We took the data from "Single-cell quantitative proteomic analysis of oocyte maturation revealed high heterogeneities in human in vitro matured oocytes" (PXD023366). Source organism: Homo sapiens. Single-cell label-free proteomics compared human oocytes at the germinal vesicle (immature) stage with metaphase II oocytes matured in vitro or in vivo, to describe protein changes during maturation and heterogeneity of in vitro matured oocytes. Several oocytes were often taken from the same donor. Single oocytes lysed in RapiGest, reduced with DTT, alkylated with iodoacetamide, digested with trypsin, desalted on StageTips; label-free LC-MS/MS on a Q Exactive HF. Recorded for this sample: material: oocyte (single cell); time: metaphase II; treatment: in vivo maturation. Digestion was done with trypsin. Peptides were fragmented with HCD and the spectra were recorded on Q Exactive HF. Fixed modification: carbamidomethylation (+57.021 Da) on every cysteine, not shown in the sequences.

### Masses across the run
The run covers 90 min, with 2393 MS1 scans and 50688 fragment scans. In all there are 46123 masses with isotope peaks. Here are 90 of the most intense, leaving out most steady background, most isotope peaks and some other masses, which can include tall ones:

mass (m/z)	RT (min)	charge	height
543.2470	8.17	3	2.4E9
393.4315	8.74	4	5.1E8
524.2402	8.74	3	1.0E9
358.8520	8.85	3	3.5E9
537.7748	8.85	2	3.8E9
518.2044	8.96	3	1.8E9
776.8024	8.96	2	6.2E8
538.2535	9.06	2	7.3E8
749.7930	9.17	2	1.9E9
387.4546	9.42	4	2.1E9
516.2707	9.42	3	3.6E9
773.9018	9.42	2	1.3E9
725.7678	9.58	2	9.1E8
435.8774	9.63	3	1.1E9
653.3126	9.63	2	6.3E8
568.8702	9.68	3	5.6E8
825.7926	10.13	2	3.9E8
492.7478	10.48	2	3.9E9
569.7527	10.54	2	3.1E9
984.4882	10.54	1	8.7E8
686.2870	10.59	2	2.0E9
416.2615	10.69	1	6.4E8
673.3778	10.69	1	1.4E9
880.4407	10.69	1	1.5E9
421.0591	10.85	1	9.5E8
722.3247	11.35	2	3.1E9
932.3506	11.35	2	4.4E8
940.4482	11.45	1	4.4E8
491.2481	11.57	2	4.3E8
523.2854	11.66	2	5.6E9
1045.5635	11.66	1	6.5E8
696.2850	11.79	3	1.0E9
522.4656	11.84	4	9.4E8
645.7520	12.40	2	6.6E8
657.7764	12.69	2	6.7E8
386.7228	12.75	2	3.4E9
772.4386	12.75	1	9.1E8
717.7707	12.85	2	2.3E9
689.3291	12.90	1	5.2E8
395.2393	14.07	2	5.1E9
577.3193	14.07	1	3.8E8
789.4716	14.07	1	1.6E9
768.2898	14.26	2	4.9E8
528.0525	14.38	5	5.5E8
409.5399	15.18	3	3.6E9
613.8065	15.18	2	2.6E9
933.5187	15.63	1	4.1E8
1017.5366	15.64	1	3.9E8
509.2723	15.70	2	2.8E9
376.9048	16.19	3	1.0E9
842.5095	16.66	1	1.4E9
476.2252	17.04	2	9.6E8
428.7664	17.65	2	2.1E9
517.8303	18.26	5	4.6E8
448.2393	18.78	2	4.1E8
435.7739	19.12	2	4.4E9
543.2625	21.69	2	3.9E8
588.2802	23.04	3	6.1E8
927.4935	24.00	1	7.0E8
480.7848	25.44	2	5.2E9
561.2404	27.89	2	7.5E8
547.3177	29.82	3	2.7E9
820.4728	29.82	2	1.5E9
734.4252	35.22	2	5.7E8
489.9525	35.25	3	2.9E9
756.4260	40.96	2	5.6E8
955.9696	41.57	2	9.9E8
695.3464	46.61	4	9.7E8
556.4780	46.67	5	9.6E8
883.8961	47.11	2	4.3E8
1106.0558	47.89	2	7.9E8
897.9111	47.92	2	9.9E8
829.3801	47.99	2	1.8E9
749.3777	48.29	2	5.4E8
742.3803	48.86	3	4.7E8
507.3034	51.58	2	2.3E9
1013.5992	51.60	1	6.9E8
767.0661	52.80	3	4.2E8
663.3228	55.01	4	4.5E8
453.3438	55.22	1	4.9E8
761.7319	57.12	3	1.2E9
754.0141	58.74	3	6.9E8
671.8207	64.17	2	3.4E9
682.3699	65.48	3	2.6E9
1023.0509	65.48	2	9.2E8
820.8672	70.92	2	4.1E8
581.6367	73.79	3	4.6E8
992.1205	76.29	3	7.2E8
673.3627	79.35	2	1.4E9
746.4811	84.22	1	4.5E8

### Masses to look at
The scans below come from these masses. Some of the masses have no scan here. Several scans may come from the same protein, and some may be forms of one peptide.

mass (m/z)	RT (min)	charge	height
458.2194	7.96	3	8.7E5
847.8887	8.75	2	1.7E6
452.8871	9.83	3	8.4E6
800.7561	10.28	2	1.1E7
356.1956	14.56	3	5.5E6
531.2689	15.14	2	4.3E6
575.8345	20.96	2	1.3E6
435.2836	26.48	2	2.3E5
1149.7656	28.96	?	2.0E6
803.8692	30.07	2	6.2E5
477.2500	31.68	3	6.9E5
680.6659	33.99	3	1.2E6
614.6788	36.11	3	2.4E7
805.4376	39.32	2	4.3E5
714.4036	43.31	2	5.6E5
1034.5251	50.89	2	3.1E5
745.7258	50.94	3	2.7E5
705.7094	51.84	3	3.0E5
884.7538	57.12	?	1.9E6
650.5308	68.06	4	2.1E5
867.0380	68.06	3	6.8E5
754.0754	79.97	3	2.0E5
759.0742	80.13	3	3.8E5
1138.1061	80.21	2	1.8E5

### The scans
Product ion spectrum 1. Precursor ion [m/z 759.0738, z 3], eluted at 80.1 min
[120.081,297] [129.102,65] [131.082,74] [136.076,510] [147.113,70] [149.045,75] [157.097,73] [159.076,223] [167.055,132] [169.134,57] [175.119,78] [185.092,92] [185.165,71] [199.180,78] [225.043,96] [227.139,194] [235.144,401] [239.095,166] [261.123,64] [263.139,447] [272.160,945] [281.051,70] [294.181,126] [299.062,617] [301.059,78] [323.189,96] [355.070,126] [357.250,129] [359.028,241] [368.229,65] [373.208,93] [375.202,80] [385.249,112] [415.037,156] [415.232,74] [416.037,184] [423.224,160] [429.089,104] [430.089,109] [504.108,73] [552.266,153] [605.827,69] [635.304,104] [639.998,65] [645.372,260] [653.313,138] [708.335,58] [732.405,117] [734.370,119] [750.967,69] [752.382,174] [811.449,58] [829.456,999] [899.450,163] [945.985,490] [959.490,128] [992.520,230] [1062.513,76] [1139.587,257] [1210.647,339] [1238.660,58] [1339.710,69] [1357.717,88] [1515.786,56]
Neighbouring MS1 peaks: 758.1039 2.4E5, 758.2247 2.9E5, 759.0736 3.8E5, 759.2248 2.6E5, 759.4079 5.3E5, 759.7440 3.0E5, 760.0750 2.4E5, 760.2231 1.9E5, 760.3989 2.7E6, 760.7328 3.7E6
Putative IDs:
#1 SALIPPVEETVFYPSPYPIR	firm
Assignments: y7 at 829.456; b3 at 272.160; immonium Y at 136.076; y16(2+) at 945.985; immonium F at 120.081; y5 at 645.372; y9 at 1139.587; y8 at 992.520; b2 at 159.076; internal-PPVE at 423.224; internal-PPVEE at 552.266; internal-PPVEET at 653.313; a4 at 357.250; internal-PPV at 294.181; y6 at 732.405; b4 at 385.249; y5(2+) at 323.189; internal-PS at 185.092; y1 at 175.119; a2 at 131.082; y7(2+) at 415.232; internal-PS-CO at 157.097; y11 at 1339.710; y3-NH3 at 368.229; internal-YP at 261.123; y10 at 1238.660; y7-H2O at 811.449

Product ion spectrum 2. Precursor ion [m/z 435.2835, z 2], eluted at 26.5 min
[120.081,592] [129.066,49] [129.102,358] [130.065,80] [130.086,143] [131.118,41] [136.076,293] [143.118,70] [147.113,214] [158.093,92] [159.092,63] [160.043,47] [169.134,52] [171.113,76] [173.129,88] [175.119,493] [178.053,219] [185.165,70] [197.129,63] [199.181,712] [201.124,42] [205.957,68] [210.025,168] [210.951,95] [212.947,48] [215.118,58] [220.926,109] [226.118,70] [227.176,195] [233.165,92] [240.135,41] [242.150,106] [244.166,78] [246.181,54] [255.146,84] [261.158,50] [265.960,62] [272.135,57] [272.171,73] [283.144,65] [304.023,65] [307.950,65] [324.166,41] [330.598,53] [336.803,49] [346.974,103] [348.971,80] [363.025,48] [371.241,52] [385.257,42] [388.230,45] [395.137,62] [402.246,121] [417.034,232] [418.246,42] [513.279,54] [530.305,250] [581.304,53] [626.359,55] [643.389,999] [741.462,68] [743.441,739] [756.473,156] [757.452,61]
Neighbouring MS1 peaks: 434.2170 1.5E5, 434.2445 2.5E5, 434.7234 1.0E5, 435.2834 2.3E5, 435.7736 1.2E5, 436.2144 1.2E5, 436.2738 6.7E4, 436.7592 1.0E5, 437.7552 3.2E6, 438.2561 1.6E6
Putative IDs:
#1 IILQLNR	fair
Assignments: y5 at 643.389; a2 at 199.181; y1 at 175.119; y4 at 530.305; b2 at 227.176; y6 at 756.473; y3 at 402.246; y1-NH3 at 158.093; y2-NH3 at 272.135; y5-NH3 at 626.359; y4-NH3 at 513.279

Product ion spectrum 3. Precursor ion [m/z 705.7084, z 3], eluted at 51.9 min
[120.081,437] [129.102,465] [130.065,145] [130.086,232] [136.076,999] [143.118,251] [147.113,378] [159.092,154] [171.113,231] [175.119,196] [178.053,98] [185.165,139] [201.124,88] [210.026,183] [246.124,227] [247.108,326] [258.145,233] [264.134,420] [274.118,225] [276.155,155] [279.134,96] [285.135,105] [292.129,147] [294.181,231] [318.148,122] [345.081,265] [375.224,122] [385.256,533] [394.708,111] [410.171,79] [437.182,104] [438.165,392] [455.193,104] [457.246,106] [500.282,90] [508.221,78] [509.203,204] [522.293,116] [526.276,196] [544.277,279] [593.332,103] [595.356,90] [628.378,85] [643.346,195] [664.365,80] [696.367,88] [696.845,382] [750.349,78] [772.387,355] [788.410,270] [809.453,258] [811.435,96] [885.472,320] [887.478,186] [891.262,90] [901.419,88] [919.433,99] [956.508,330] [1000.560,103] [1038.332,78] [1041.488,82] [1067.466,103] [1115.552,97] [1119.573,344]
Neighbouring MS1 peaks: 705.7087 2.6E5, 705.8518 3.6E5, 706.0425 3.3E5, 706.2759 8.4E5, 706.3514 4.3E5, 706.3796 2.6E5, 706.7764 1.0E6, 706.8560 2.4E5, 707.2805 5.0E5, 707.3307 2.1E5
Putative IDs:
#1 EGISFHFTPVLVCKDPIR	good
Assignments: y3 at 385.256; immonium F at 120.081; y16-NH3(2+) at 956.508; y6 at 788.410; internal-GIS at 258.145; y1 at 175.119; y7 at 887.478; y6(2+) at 394.708; y8 at 1000.560; b8 at 919.433; b10 at 1115.552; y4 at 500.282; b8-H2O at 901.419; y5 at 628.378
Further peaks fit a co-eluting peptide: QYYALEVSYFK [z=2] - y1 at 147.113; b2 at 292.129; y2 at 294.181; b3 at 455.193; y3 at 457.246; y4 at 544.277; y5 at 643.346; y6 at 772.387; y7 at 885.472; y9 at 1119.573

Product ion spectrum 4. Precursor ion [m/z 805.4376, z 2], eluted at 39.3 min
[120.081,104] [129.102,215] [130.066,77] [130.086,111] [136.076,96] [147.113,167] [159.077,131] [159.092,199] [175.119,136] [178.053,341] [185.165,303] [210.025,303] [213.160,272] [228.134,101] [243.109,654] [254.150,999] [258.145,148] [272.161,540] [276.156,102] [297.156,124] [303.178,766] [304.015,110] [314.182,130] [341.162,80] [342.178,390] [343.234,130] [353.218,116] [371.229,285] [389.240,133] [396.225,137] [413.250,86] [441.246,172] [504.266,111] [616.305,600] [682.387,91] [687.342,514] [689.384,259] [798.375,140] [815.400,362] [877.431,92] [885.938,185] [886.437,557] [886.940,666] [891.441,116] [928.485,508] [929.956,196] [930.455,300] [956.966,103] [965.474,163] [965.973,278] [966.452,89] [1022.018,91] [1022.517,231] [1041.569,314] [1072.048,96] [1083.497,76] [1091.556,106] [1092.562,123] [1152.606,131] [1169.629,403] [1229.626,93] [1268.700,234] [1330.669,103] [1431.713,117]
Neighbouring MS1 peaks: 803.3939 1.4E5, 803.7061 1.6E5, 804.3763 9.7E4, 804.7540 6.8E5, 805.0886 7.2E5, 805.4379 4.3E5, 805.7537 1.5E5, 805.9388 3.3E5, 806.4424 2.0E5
Putative IDs:
#1 GGQVVQLLQAPTDQR	firm
Assignments: y2 at 303.178; b3 at 243.109; y5 at 616.305; y6 at 687.342; y8 at 928.485; y10 at 1169.629; b4 at 342.178; y7 at 815.400; y9 at 1041.569; y11 at 1268.700; b5 at 441.246; y7-NH3 at 798.375; y1 at 175.119; y10-NH3 at 1152.606; a4 at 314.182; internal-QAP at 297.156; b7 at 682.387; a5 at 413.250

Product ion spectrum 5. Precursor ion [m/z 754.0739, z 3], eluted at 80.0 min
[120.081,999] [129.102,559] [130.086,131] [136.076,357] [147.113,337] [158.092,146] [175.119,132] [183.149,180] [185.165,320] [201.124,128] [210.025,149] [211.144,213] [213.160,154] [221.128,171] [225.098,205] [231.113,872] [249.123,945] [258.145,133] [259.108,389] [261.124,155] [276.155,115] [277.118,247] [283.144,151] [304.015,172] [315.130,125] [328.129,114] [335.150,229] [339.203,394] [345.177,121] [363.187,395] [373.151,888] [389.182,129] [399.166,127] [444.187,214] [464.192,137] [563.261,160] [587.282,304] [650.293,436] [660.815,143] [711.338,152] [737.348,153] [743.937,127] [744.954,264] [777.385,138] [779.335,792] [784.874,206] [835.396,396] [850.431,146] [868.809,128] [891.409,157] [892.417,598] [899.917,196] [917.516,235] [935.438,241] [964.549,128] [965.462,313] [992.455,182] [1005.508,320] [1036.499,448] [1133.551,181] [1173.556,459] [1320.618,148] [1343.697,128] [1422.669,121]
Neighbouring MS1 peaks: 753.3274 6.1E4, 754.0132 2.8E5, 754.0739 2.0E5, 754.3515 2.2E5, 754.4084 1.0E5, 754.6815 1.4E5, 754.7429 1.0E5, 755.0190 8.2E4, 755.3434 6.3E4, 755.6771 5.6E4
Putative IDs:
#1 FKESLVNVPLQLIESVECR	firm
Assignments: immonium F at 120.081; y6 at 779.335; y7 at 892.417; y5 at 650.293; internal-PLQ at 339.203; y8 at 1005.508; b8 at 917.516; y2 at 335.150; y9 at 1133.551; y4 at 563.261; y1-NH3 at 158.092; y3 at 464.192; y1 at 175.119; y11 at 1343.697; internal-KES at 345.177
Further peaks fit a co-eluting peptide: EFNAETFTFHADICTLSEK [z=3] - y1 at 147.113; y2 at 276.155; b2 at 277.118; y3 at 363.187; y6 at 737.348; y7 at 850.431; y8 at 965.462; y9 at 1036.499; y10 at 1173.556; y11 at 1320.618

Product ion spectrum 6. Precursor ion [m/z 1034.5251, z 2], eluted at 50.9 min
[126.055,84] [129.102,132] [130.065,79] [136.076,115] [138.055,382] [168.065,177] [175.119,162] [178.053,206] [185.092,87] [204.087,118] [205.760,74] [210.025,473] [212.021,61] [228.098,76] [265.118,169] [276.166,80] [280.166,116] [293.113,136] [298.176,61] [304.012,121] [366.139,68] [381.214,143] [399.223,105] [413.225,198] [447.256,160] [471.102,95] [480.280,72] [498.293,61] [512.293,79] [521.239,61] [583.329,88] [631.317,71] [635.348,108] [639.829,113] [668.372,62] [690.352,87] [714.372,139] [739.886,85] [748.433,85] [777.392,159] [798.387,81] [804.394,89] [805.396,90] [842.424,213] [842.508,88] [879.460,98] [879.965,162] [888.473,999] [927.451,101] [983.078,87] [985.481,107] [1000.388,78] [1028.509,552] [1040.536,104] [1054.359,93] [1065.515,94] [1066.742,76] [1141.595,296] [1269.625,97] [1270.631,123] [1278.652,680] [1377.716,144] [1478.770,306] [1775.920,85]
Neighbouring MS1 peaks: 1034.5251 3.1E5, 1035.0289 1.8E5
Putative IDs:
#1 YEPSITVHLWQMAVHTR	firm
Assignments: y15(2+) at 888.473; y10 at 1278.652; y8 at 1028.509; y12 at 1478.770; y9 at 1141.595; y7 at 842.424; y3 at 413.225; a2 at 265.118; y15-NH3(2+) at 879.965; y1 at 175.119; y11 at 1377.716; y6 at 714.372; b2 at 293.113; internal-PSI-H2O at 280.166; immonium Y at 136.076; y10(2+) at 639.829; internal-PSITVH at 635.348; internal-PSIT at 399.223; b9 at 1040.536; b8 at 927.451; y15-H2O(2+) at 879.460; y5 at 583.329; internal-PS at 185.092; y12(2+) at 739.886; y15 at 1775.920; y2 at 276.166; y4 at 512.293; y10-NH3(2+) at 631.317; internal-PSI at 298.176; internal-PSITV at 498.293

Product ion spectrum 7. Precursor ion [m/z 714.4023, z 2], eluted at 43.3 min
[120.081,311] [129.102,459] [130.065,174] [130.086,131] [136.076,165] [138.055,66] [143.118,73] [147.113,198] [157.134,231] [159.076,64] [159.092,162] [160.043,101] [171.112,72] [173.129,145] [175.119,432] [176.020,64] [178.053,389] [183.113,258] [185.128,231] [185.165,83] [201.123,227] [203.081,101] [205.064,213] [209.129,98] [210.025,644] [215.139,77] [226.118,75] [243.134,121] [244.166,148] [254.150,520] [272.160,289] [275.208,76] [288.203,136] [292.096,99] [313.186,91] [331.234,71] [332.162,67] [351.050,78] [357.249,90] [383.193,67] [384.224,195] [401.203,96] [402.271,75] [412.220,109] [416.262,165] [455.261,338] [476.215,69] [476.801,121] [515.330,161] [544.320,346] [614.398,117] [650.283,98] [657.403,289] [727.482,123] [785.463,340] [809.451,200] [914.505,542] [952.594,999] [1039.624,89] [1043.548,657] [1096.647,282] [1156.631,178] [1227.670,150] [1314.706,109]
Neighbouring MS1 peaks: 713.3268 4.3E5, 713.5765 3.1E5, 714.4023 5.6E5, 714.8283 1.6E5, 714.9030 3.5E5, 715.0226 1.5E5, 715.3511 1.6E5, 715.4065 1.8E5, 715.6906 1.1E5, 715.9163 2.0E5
Putative IDs:
#1 ALM(+15.99)GSPQLVAAVVR	good
Assignments: y9 at 952.594; y1 at 175.119; y11 at 1096.647; b2 at 185.128; a2 at 157.134; y5 at 515.330; y7 at 727.482; y9(2+) at 476.801; y6 at 614.398; b5-CH4SO at 412.220; internal-M(+15.99)GS at 292.096; y10 at 1039.624; b5 at 476.215; b3 at 332.162

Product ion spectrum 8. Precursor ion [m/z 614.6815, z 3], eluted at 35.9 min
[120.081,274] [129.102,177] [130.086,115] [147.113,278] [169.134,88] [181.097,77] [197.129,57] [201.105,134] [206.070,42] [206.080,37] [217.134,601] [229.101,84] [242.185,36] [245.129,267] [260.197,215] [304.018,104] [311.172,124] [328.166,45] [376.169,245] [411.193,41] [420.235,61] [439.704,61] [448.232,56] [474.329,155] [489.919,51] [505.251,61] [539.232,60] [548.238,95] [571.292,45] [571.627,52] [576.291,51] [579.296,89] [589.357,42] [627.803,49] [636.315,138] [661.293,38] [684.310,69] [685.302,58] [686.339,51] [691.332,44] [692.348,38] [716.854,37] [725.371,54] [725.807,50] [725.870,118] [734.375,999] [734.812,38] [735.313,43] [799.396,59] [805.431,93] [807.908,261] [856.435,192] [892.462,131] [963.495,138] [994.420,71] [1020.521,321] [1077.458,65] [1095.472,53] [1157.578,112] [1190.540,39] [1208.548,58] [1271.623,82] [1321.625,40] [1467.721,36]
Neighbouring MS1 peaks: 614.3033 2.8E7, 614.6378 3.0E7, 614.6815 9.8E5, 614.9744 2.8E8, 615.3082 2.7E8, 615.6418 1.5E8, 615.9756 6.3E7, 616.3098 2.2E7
Putative IDs: unassigned

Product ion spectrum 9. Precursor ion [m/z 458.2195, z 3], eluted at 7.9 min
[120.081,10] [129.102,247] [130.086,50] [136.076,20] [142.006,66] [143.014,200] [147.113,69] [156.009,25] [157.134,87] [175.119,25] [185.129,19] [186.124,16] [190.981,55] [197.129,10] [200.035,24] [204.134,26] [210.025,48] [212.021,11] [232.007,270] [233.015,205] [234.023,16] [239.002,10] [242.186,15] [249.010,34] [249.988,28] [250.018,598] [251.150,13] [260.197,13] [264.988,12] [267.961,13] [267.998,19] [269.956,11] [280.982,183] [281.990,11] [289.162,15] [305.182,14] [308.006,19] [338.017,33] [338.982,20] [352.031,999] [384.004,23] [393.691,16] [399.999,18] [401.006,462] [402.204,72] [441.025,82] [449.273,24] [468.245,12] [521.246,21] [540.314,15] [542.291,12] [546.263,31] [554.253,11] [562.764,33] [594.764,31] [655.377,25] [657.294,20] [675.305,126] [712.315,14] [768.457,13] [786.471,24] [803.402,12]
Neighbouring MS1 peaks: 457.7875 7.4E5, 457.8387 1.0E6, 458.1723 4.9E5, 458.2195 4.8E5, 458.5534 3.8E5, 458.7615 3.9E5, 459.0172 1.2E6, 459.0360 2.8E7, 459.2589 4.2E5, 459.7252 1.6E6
Putative IDs:
#1 AIM(+15.99)GSGKEDYTGK	good
Assignments: y1-H2O at 129.102; a2 at 157.134; y1 at 147.113; y1-NH3 at 130.086; y11-CH4SO(2+) at 562.764; y11(2+) at 594.764; y2 at 204.134; y10(2+) at 521.246; immonium Y at 136.076; b2 at 185.129; y3 at 305.182; y6 at 712.315; y4 at 468.245
Further peaks fit a co-eluting peptide: KGQEVLIK [z=2] - b2 at 186.124; y2 at 260.197; b5 at 542.291; b6 at 655.377; b7 at 768.457; y7 at 786.471

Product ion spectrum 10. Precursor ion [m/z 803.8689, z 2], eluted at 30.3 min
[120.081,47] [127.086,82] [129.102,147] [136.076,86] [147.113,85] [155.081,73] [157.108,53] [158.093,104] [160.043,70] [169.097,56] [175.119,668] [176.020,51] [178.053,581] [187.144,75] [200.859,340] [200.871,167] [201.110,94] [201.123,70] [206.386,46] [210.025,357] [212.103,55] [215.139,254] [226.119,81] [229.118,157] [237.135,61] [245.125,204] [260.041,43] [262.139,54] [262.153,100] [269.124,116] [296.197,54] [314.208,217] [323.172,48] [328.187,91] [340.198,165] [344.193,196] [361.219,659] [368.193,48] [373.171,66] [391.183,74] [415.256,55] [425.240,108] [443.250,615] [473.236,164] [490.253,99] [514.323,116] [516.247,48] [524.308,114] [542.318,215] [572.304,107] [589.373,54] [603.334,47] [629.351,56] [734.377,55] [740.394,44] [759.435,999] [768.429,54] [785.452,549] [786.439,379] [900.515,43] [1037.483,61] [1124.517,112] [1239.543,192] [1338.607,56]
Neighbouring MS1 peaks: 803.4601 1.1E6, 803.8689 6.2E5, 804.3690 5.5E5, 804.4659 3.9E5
Putative IDs:
#1 GPNVDSSTDMLVEDK	good
Assignments: y11 at 1239.543; a4 at 340.198; y1-H2O at 129.102; b3 at 269.124; y10 at 1124.517; y4 at 490.253; y1 at 147.113; a2 at 127.086; y3 at 391.183; b2 at 155.081; y3-H2O at 373.171; y9 at 1037.483; y12 at 1338.607; y6 at 734.377; y2 at 262.139; b4 at 368.193; y5 at 603.334

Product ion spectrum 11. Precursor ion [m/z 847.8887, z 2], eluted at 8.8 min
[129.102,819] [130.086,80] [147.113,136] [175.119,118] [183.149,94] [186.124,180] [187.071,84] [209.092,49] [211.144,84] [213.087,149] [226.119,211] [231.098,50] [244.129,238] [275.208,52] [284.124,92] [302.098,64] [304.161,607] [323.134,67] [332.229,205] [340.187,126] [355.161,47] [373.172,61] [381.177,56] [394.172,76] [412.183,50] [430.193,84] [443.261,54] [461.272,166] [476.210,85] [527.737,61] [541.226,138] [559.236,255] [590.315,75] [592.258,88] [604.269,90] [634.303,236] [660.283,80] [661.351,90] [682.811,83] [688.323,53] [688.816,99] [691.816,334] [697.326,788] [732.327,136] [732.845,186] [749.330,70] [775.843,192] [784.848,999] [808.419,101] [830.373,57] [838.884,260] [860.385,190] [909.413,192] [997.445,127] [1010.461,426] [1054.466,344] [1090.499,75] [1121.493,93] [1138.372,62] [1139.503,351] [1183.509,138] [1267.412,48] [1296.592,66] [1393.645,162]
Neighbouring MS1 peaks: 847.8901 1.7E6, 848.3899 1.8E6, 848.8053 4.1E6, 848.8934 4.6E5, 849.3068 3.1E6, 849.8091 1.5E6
Putative IDs:
#1 ETAPLEGHQQQGDER	firm
Assignments: y12(2+) at 697.326; y2 at 304.161; y9 at 1054.466; p-H2O(2+) at 838.884; y7 at 860.385; y13(2+) at 732.845; y12 at 1393.645; b2-H2O at 213.087; y10 at 1183.509; y6 at 732.327; y8 at 997.445; internal-PLE at 340.187; y1 at 175.119; y12-NH3(2+) at 688.816; b3-H2O at 284.124; y5 at 604.269; y10(2+) at 592.258; y4 at 476.210; y11 at 1296.592; internal-GDE at 302.098; y9(2+) at 527.737; b4-H2O at 381.177; y12-H2O(2+) at 688.323; b2 at 231.098

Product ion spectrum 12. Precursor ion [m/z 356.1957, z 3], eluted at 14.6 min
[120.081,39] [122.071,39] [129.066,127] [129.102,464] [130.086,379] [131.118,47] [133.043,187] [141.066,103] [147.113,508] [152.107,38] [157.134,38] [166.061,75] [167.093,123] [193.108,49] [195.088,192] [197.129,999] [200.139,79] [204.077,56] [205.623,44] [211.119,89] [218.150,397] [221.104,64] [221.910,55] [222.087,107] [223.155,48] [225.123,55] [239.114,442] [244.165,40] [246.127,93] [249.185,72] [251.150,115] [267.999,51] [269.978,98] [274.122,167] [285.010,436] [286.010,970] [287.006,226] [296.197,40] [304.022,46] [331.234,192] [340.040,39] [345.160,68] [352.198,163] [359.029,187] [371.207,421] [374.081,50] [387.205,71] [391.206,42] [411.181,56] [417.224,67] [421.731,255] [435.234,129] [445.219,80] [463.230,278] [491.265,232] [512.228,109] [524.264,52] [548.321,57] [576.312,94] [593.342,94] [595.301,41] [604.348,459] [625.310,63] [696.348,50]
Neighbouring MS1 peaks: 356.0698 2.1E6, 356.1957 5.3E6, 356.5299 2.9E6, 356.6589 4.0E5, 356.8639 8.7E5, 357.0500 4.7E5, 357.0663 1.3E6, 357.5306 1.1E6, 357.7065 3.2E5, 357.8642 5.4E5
Putative IDs:
#1 E(-18.01)LTHLCLAK	fair
#2 ELT(-18.01)HLCLAK	speculative
Assignments (best match): a2 at 197.129; y1 at 147.113; y1-H2O at 129.102; y5 at 604.348; internal-TH at 239.114; y6(2+) at 371.207; y2 at 218.150; y1-NH3 at 130.086; b4 at 463.230; y7(2+) at 421.731; y4 at 491.265; y3 at 331.234; immonium C(cam) at 133.043; internal-LC at 274.122; internal-LTH at 352.198; a4 at 435.234; internal-HL at 251.150; internal-THLC at 512.228; b5 at 576.312; internal-LC-CO at 246.127; internal-TH-CO at 211.119; b4-H2O at 445.219; y2-H2O at 200.139; internal-LCL at 387.205; internal-CLA at 345.160; internal-TH-H2O at 221.104; a5 at 548.321; internal-HLC at 411.181; b2 at 225.123; internal-HLCL at 524.264; internal-HL-CO at 223.155

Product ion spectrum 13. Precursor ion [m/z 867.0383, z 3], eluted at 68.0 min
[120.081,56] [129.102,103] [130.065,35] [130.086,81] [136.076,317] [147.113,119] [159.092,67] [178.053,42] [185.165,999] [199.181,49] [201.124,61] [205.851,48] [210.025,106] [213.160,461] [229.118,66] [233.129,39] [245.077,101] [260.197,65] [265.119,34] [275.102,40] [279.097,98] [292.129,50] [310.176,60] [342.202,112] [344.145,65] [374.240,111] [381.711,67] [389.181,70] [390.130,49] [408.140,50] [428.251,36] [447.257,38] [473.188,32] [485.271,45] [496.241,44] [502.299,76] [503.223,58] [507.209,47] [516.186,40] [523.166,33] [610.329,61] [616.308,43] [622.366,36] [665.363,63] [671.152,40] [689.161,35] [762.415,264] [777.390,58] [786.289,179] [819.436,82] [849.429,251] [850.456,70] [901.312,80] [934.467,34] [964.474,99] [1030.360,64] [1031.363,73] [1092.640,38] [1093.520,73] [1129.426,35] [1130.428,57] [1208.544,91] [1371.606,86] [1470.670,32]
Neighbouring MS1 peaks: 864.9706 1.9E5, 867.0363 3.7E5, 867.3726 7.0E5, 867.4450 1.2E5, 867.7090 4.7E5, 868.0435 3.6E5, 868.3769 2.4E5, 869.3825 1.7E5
Putative IDs:
#1 LVEYDIDEVVYDEDSPYQNIK and an iron(III) ion in place of three protons (+52.911 Da), position not fixed by the fragments	good
Assignments: a2 at 185.165; b2 at 213.160; immonium Y at 136.076; y6 at 762.415; b6 at 786.289; y1 at 147.113; b3 at 342.202; y3 at 374.240; y1-H2O at 129.102; internal-DE at 245.077; y8 at 964.474; internal-YD at 279.097; y10 at 1208.544; y11 at 1371.606; y1-NH3 at 130.086; b7 at 901.312; y4 at 502.299; b8 13C at 1031.363; y9 at 1093.520; internal-PYQ at 389.181; y6(2+) at 381.711; internal-VE at 229.118; internal-DEV at 344.145; y2 at 260.197; b8 at 1030.360; y5 at 665.363; internal-VE-CO at 201.124; internal-PYQN at 503.223; internal-YQ at 292.129; internal-YDE at 408.140; internal-YDE-H2O at 390.130; internal-VYDE at 507.209; y4-NH3 at 485.271; internal-PYQNI at 616.308; b9 at 1129.426; internal-YDED at 523.166; y12 at 1470.670

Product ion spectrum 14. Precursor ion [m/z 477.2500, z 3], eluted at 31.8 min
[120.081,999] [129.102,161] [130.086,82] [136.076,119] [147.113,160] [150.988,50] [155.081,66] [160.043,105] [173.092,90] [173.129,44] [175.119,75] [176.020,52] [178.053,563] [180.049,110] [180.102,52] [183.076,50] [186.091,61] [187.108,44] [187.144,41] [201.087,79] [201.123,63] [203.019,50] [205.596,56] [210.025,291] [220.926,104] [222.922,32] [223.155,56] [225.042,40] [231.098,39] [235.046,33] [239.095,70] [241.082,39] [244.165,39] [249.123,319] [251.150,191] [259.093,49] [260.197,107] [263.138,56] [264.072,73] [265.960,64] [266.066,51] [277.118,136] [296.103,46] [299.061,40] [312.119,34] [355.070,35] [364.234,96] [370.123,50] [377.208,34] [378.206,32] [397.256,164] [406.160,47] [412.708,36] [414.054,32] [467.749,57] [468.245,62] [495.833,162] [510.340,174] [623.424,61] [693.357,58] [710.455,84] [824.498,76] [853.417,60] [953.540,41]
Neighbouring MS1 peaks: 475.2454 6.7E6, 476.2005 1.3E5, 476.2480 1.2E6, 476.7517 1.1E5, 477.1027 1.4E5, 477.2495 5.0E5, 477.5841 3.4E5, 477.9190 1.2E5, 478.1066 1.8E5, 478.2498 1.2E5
Putative IDs:
#1 FEEAENSLLHLK	firm
Assignments: immonium F at 120.081; a2 at 249.123; y4 at 510.340; y3 at 397.256; y1-H2O at 129.102; y1 at 147.113; b2 at 277.118; y2 at 260.197; internal-LLH at 364.234; y6 at 710.455; y1-NH3 at 130.086; y7 at 824.498; y5 at 623.424; b3 at 406.160; y8 at 953.540

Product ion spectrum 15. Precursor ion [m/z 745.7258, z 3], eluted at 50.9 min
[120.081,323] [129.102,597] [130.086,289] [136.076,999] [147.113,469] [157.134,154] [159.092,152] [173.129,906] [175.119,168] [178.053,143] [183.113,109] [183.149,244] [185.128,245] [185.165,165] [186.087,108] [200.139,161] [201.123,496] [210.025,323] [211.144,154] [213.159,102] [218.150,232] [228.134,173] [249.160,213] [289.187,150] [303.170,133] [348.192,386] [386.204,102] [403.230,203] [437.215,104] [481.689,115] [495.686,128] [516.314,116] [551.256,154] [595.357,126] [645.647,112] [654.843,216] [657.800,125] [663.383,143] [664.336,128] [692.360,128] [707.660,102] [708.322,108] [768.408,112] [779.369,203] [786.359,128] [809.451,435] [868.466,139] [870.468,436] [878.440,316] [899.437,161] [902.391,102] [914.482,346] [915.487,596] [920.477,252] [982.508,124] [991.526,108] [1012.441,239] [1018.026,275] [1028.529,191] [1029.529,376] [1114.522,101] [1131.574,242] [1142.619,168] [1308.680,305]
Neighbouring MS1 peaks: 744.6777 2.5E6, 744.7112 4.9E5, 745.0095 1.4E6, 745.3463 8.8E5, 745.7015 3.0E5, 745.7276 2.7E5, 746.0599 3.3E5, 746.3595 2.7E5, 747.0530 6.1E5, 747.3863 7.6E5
Putative IDs:
#1 SLANNSINLPYKDLTSEVTR	firm
Assignments: immonium Y at 136.076; a2 at 173.129; b2 at 201.123; y11 at 1308.680; y18(2+) at 1018.026; y8 at 920.477; y11(2+) at 654.843; y1 at 175.119; y15(2+) at 868.466; y6 at 692.360; y17(2+) at 982.508; y13(2+) at 768.408; b2-H2O at 183.113; b4 at 386.204

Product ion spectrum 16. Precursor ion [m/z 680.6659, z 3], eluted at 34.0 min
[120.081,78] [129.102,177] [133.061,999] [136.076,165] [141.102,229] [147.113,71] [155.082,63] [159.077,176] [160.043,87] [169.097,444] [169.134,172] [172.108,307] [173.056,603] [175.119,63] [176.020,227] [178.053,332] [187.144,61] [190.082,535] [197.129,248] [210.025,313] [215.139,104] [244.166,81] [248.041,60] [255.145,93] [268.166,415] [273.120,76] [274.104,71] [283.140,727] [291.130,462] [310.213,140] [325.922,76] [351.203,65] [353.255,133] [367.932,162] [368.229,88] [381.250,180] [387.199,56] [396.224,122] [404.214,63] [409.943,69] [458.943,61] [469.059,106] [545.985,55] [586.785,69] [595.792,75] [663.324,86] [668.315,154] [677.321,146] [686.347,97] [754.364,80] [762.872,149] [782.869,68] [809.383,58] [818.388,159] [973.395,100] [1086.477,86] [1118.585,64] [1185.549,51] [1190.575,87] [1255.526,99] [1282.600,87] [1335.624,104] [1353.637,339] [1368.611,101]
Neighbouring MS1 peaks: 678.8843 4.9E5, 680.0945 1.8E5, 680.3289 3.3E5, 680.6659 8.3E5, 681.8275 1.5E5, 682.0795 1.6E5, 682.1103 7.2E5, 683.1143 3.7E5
Putative IDs: no peptide assigned

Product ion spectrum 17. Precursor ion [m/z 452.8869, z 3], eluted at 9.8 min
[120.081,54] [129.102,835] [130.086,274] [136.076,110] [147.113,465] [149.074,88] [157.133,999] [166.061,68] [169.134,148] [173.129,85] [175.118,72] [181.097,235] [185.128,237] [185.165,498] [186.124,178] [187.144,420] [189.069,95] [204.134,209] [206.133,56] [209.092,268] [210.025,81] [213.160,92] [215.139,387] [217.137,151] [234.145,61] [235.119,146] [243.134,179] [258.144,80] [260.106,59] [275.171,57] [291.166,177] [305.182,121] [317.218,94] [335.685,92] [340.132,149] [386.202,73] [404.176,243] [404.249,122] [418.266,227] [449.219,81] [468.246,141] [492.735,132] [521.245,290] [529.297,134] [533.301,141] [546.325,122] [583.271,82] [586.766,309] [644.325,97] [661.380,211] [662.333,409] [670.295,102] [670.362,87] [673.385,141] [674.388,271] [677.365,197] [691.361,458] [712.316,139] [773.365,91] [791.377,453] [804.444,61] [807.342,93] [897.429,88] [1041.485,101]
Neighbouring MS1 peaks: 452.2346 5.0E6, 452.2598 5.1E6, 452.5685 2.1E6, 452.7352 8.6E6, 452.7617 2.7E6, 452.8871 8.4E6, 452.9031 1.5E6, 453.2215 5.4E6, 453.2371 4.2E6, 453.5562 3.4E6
Compared with scan 9, this peptide measures about 16.00 Da lighter. Shared peaks include that scan's b2, y1, y2, y3, y4, y6 and y10(2+). Moved by the same mass, divided by the ion's charge: scan 9's y11(2+) to 586.766.
Putative IDs:
#1 AIMGSGKEDYTGK	firm
Assignments: a2 at 157.133; y1-H2O at 129.102; y1 at 147.113; y11(2+) at 586.766; y10(2+) at 521.245; y1-NH3 at 130.086; b2 at 185.128; y2 at 204.134; y2-H2O at 186.124; y4 at 468.246; y6 at 712.316; y9(2+) at 492.735; y3 at 305.182; immonium Y at 136.076; y10 at 1041.485; y8 at 897.429; y5 at 583.271; y8(2+) at 449.219

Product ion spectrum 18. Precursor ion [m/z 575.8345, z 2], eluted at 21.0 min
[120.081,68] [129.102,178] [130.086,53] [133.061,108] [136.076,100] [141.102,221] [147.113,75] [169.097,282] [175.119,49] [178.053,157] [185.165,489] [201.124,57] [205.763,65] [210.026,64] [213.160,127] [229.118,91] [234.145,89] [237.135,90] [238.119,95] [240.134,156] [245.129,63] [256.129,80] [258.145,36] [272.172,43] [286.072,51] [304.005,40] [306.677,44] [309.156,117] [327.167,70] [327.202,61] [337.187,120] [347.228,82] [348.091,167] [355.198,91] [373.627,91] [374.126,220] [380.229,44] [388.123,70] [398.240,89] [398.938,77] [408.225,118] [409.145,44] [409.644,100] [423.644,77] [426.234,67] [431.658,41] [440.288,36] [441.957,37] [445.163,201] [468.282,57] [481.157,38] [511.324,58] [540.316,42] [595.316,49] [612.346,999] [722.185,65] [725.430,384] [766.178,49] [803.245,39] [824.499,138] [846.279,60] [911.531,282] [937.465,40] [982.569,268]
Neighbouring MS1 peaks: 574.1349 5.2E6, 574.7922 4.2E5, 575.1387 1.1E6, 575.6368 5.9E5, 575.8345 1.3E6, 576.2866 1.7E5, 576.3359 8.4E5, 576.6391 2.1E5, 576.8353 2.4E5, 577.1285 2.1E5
Putative IDs:
#1 APASVLPAATPR	firm
Assignments: y6 at 612.346; internal-VL-CO at 185.165; y7 at 725.430; y9 at 911.531; b2 at 169.097; y10 at 982.569; a2 at 141.102; b3 at 240.134; y8 at 824.499; internal-VL at 213.160; b5-H2O at 408.225; b4-H2O at 309.156; internal-PAS-H2O at 238.119; internal-PASV at 355.198; a5 at 398.240; internal-PAS at 256.129; b4 at 327.167; b5 at 426.234; internal-PASVL at 468.282; y1 at 175.119; y6-NH3 at 595.316; y6(2+) at 306.677; y2 at 272.172; y11(2+) at 540.316; internal-ASV at 258.145

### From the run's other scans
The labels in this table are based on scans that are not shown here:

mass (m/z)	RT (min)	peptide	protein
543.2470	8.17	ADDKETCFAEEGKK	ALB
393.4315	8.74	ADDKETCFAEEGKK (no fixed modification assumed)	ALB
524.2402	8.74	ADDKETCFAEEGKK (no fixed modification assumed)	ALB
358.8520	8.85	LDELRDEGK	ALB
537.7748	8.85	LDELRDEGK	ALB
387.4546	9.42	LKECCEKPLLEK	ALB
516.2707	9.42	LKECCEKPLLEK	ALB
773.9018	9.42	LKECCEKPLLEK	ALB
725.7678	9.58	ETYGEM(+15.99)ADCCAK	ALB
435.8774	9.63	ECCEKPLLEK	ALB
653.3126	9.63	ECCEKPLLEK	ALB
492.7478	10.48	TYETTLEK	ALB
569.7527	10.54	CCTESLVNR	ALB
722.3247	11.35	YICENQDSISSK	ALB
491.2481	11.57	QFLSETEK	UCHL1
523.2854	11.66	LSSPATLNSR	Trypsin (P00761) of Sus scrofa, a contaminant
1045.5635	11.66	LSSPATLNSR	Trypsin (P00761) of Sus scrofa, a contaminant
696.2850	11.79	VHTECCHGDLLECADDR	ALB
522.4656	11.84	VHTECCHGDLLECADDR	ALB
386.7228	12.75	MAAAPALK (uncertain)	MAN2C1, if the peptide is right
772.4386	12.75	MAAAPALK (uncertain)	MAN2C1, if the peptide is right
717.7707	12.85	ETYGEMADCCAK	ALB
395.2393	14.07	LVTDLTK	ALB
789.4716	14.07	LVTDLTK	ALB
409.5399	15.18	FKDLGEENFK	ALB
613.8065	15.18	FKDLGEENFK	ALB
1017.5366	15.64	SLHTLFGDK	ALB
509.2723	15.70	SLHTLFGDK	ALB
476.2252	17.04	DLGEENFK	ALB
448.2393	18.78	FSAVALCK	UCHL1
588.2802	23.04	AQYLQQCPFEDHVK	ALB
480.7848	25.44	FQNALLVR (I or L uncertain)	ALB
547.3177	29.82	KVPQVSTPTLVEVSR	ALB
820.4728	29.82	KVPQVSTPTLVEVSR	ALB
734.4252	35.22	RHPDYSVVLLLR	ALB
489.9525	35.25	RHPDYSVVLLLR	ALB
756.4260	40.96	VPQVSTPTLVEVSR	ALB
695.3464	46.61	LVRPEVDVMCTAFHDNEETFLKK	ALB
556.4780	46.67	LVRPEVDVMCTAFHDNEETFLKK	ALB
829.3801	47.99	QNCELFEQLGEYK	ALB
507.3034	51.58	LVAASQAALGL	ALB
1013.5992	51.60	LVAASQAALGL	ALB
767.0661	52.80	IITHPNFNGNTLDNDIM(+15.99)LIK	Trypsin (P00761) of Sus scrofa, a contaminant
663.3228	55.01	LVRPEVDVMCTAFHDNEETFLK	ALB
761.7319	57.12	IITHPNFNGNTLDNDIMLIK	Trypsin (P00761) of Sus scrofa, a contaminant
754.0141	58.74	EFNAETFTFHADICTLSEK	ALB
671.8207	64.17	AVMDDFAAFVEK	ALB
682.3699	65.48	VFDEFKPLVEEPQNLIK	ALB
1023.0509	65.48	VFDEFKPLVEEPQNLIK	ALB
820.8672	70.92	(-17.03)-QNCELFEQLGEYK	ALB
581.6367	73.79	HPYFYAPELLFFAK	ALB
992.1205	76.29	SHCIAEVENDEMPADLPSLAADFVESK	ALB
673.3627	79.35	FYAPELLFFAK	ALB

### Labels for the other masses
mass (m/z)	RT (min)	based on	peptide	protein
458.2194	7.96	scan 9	AIM(+15.99)GSGKEDYTGK	SMS
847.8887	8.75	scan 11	ETAPLEGHQQQGDER	YBX2
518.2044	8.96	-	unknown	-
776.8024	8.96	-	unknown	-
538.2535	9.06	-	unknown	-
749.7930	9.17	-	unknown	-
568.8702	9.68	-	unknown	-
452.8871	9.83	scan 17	AIMGSGKEDYTGK	SMS
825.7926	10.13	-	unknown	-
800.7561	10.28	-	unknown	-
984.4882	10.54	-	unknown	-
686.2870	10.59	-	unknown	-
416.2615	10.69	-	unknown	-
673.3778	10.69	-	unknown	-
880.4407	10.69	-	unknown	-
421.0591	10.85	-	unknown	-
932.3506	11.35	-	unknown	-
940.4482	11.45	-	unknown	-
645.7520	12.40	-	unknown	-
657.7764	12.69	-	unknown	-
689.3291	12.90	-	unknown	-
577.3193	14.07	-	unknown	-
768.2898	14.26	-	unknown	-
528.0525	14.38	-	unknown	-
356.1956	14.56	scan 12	E(-18.01)LTHLCLAK (site uncertain)	NLRP2
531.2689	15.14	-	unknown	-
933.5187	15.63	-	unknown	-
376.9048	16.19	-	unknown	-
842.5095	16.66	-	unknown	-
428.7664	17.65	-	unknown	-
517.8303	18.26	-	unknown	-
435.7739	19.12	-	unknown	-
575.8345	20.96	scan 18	APASVLPAATPR	PRKAR2A
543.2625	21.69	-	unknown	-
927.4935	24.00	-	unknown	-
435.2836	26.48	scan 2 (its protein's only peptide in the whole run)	IILQLNR (uncertain)	CARD19, if the peptide is right (rests on one peptide)
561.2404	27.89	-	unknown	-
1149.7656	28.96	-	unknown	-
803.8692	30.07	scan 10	GPNVDSSTDMLVEDK	MTMR3
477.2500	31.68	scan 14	FEEAENSLLHLK	PON2
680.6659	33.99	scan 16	unknown	-
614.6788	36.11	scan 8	unknown	-
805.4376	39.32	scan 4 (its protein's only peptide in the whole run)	GGQVVQLLQAPTDQR	HIDE1 (rests on one peptide)
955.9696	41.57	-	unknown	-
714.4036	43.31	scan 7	ALM(+15.99)GSPQLVAAVVR	JUP
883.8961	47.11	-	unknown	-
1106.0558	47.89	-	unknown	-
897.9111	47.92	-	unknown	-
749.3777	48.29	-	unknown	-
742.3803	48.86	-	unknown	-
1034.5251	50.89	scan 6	YEPSITVHLWQMAVHTR	TCL1B
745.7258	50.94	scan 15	SLANNSINLPYKDLTSEVTR	MYOCOS
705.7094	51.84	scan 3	EGISFHFTPVLVCKDPIR	ADPGK
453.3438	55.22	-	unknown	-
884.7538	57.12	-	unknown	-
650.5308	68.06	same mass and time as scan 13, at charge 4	LVEYDIDEVVYDEDSPYQNIK and an iron(III) ion in place of three protons (+52.911 Da), position not fixed by the fragments	SMS
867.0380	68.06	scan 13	LVEYDIDEVVYDEDSPYQNIK plus an iron(III) ion in place of three protons (+52.911 Da), site not determined	SMS
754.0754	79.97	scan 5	FKESLVNVPLQLIESVECR	MTMR3
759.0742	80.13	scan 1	SALIPPVEETVFYPSPYPIR	PARL
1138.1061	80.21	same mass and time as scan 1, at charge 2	SALIPPVEETVFYPSPYPIR	PARL
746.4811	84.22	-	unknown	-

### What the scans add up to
- Scans 5 and 10: 2 peptides of Phosphatidylinositol-3,5-bisphosphate 3-phosphatase MTMR3 (MTMR3, Q13615). These scans cover residues 64-82 and 839-853 of its 1198 residues.
- Scans 9, 13 and 17: 2 peptides of Spermine synthase (SMS, P52788). These scans cover residues 131-151 and 180-192 of its 366 residues.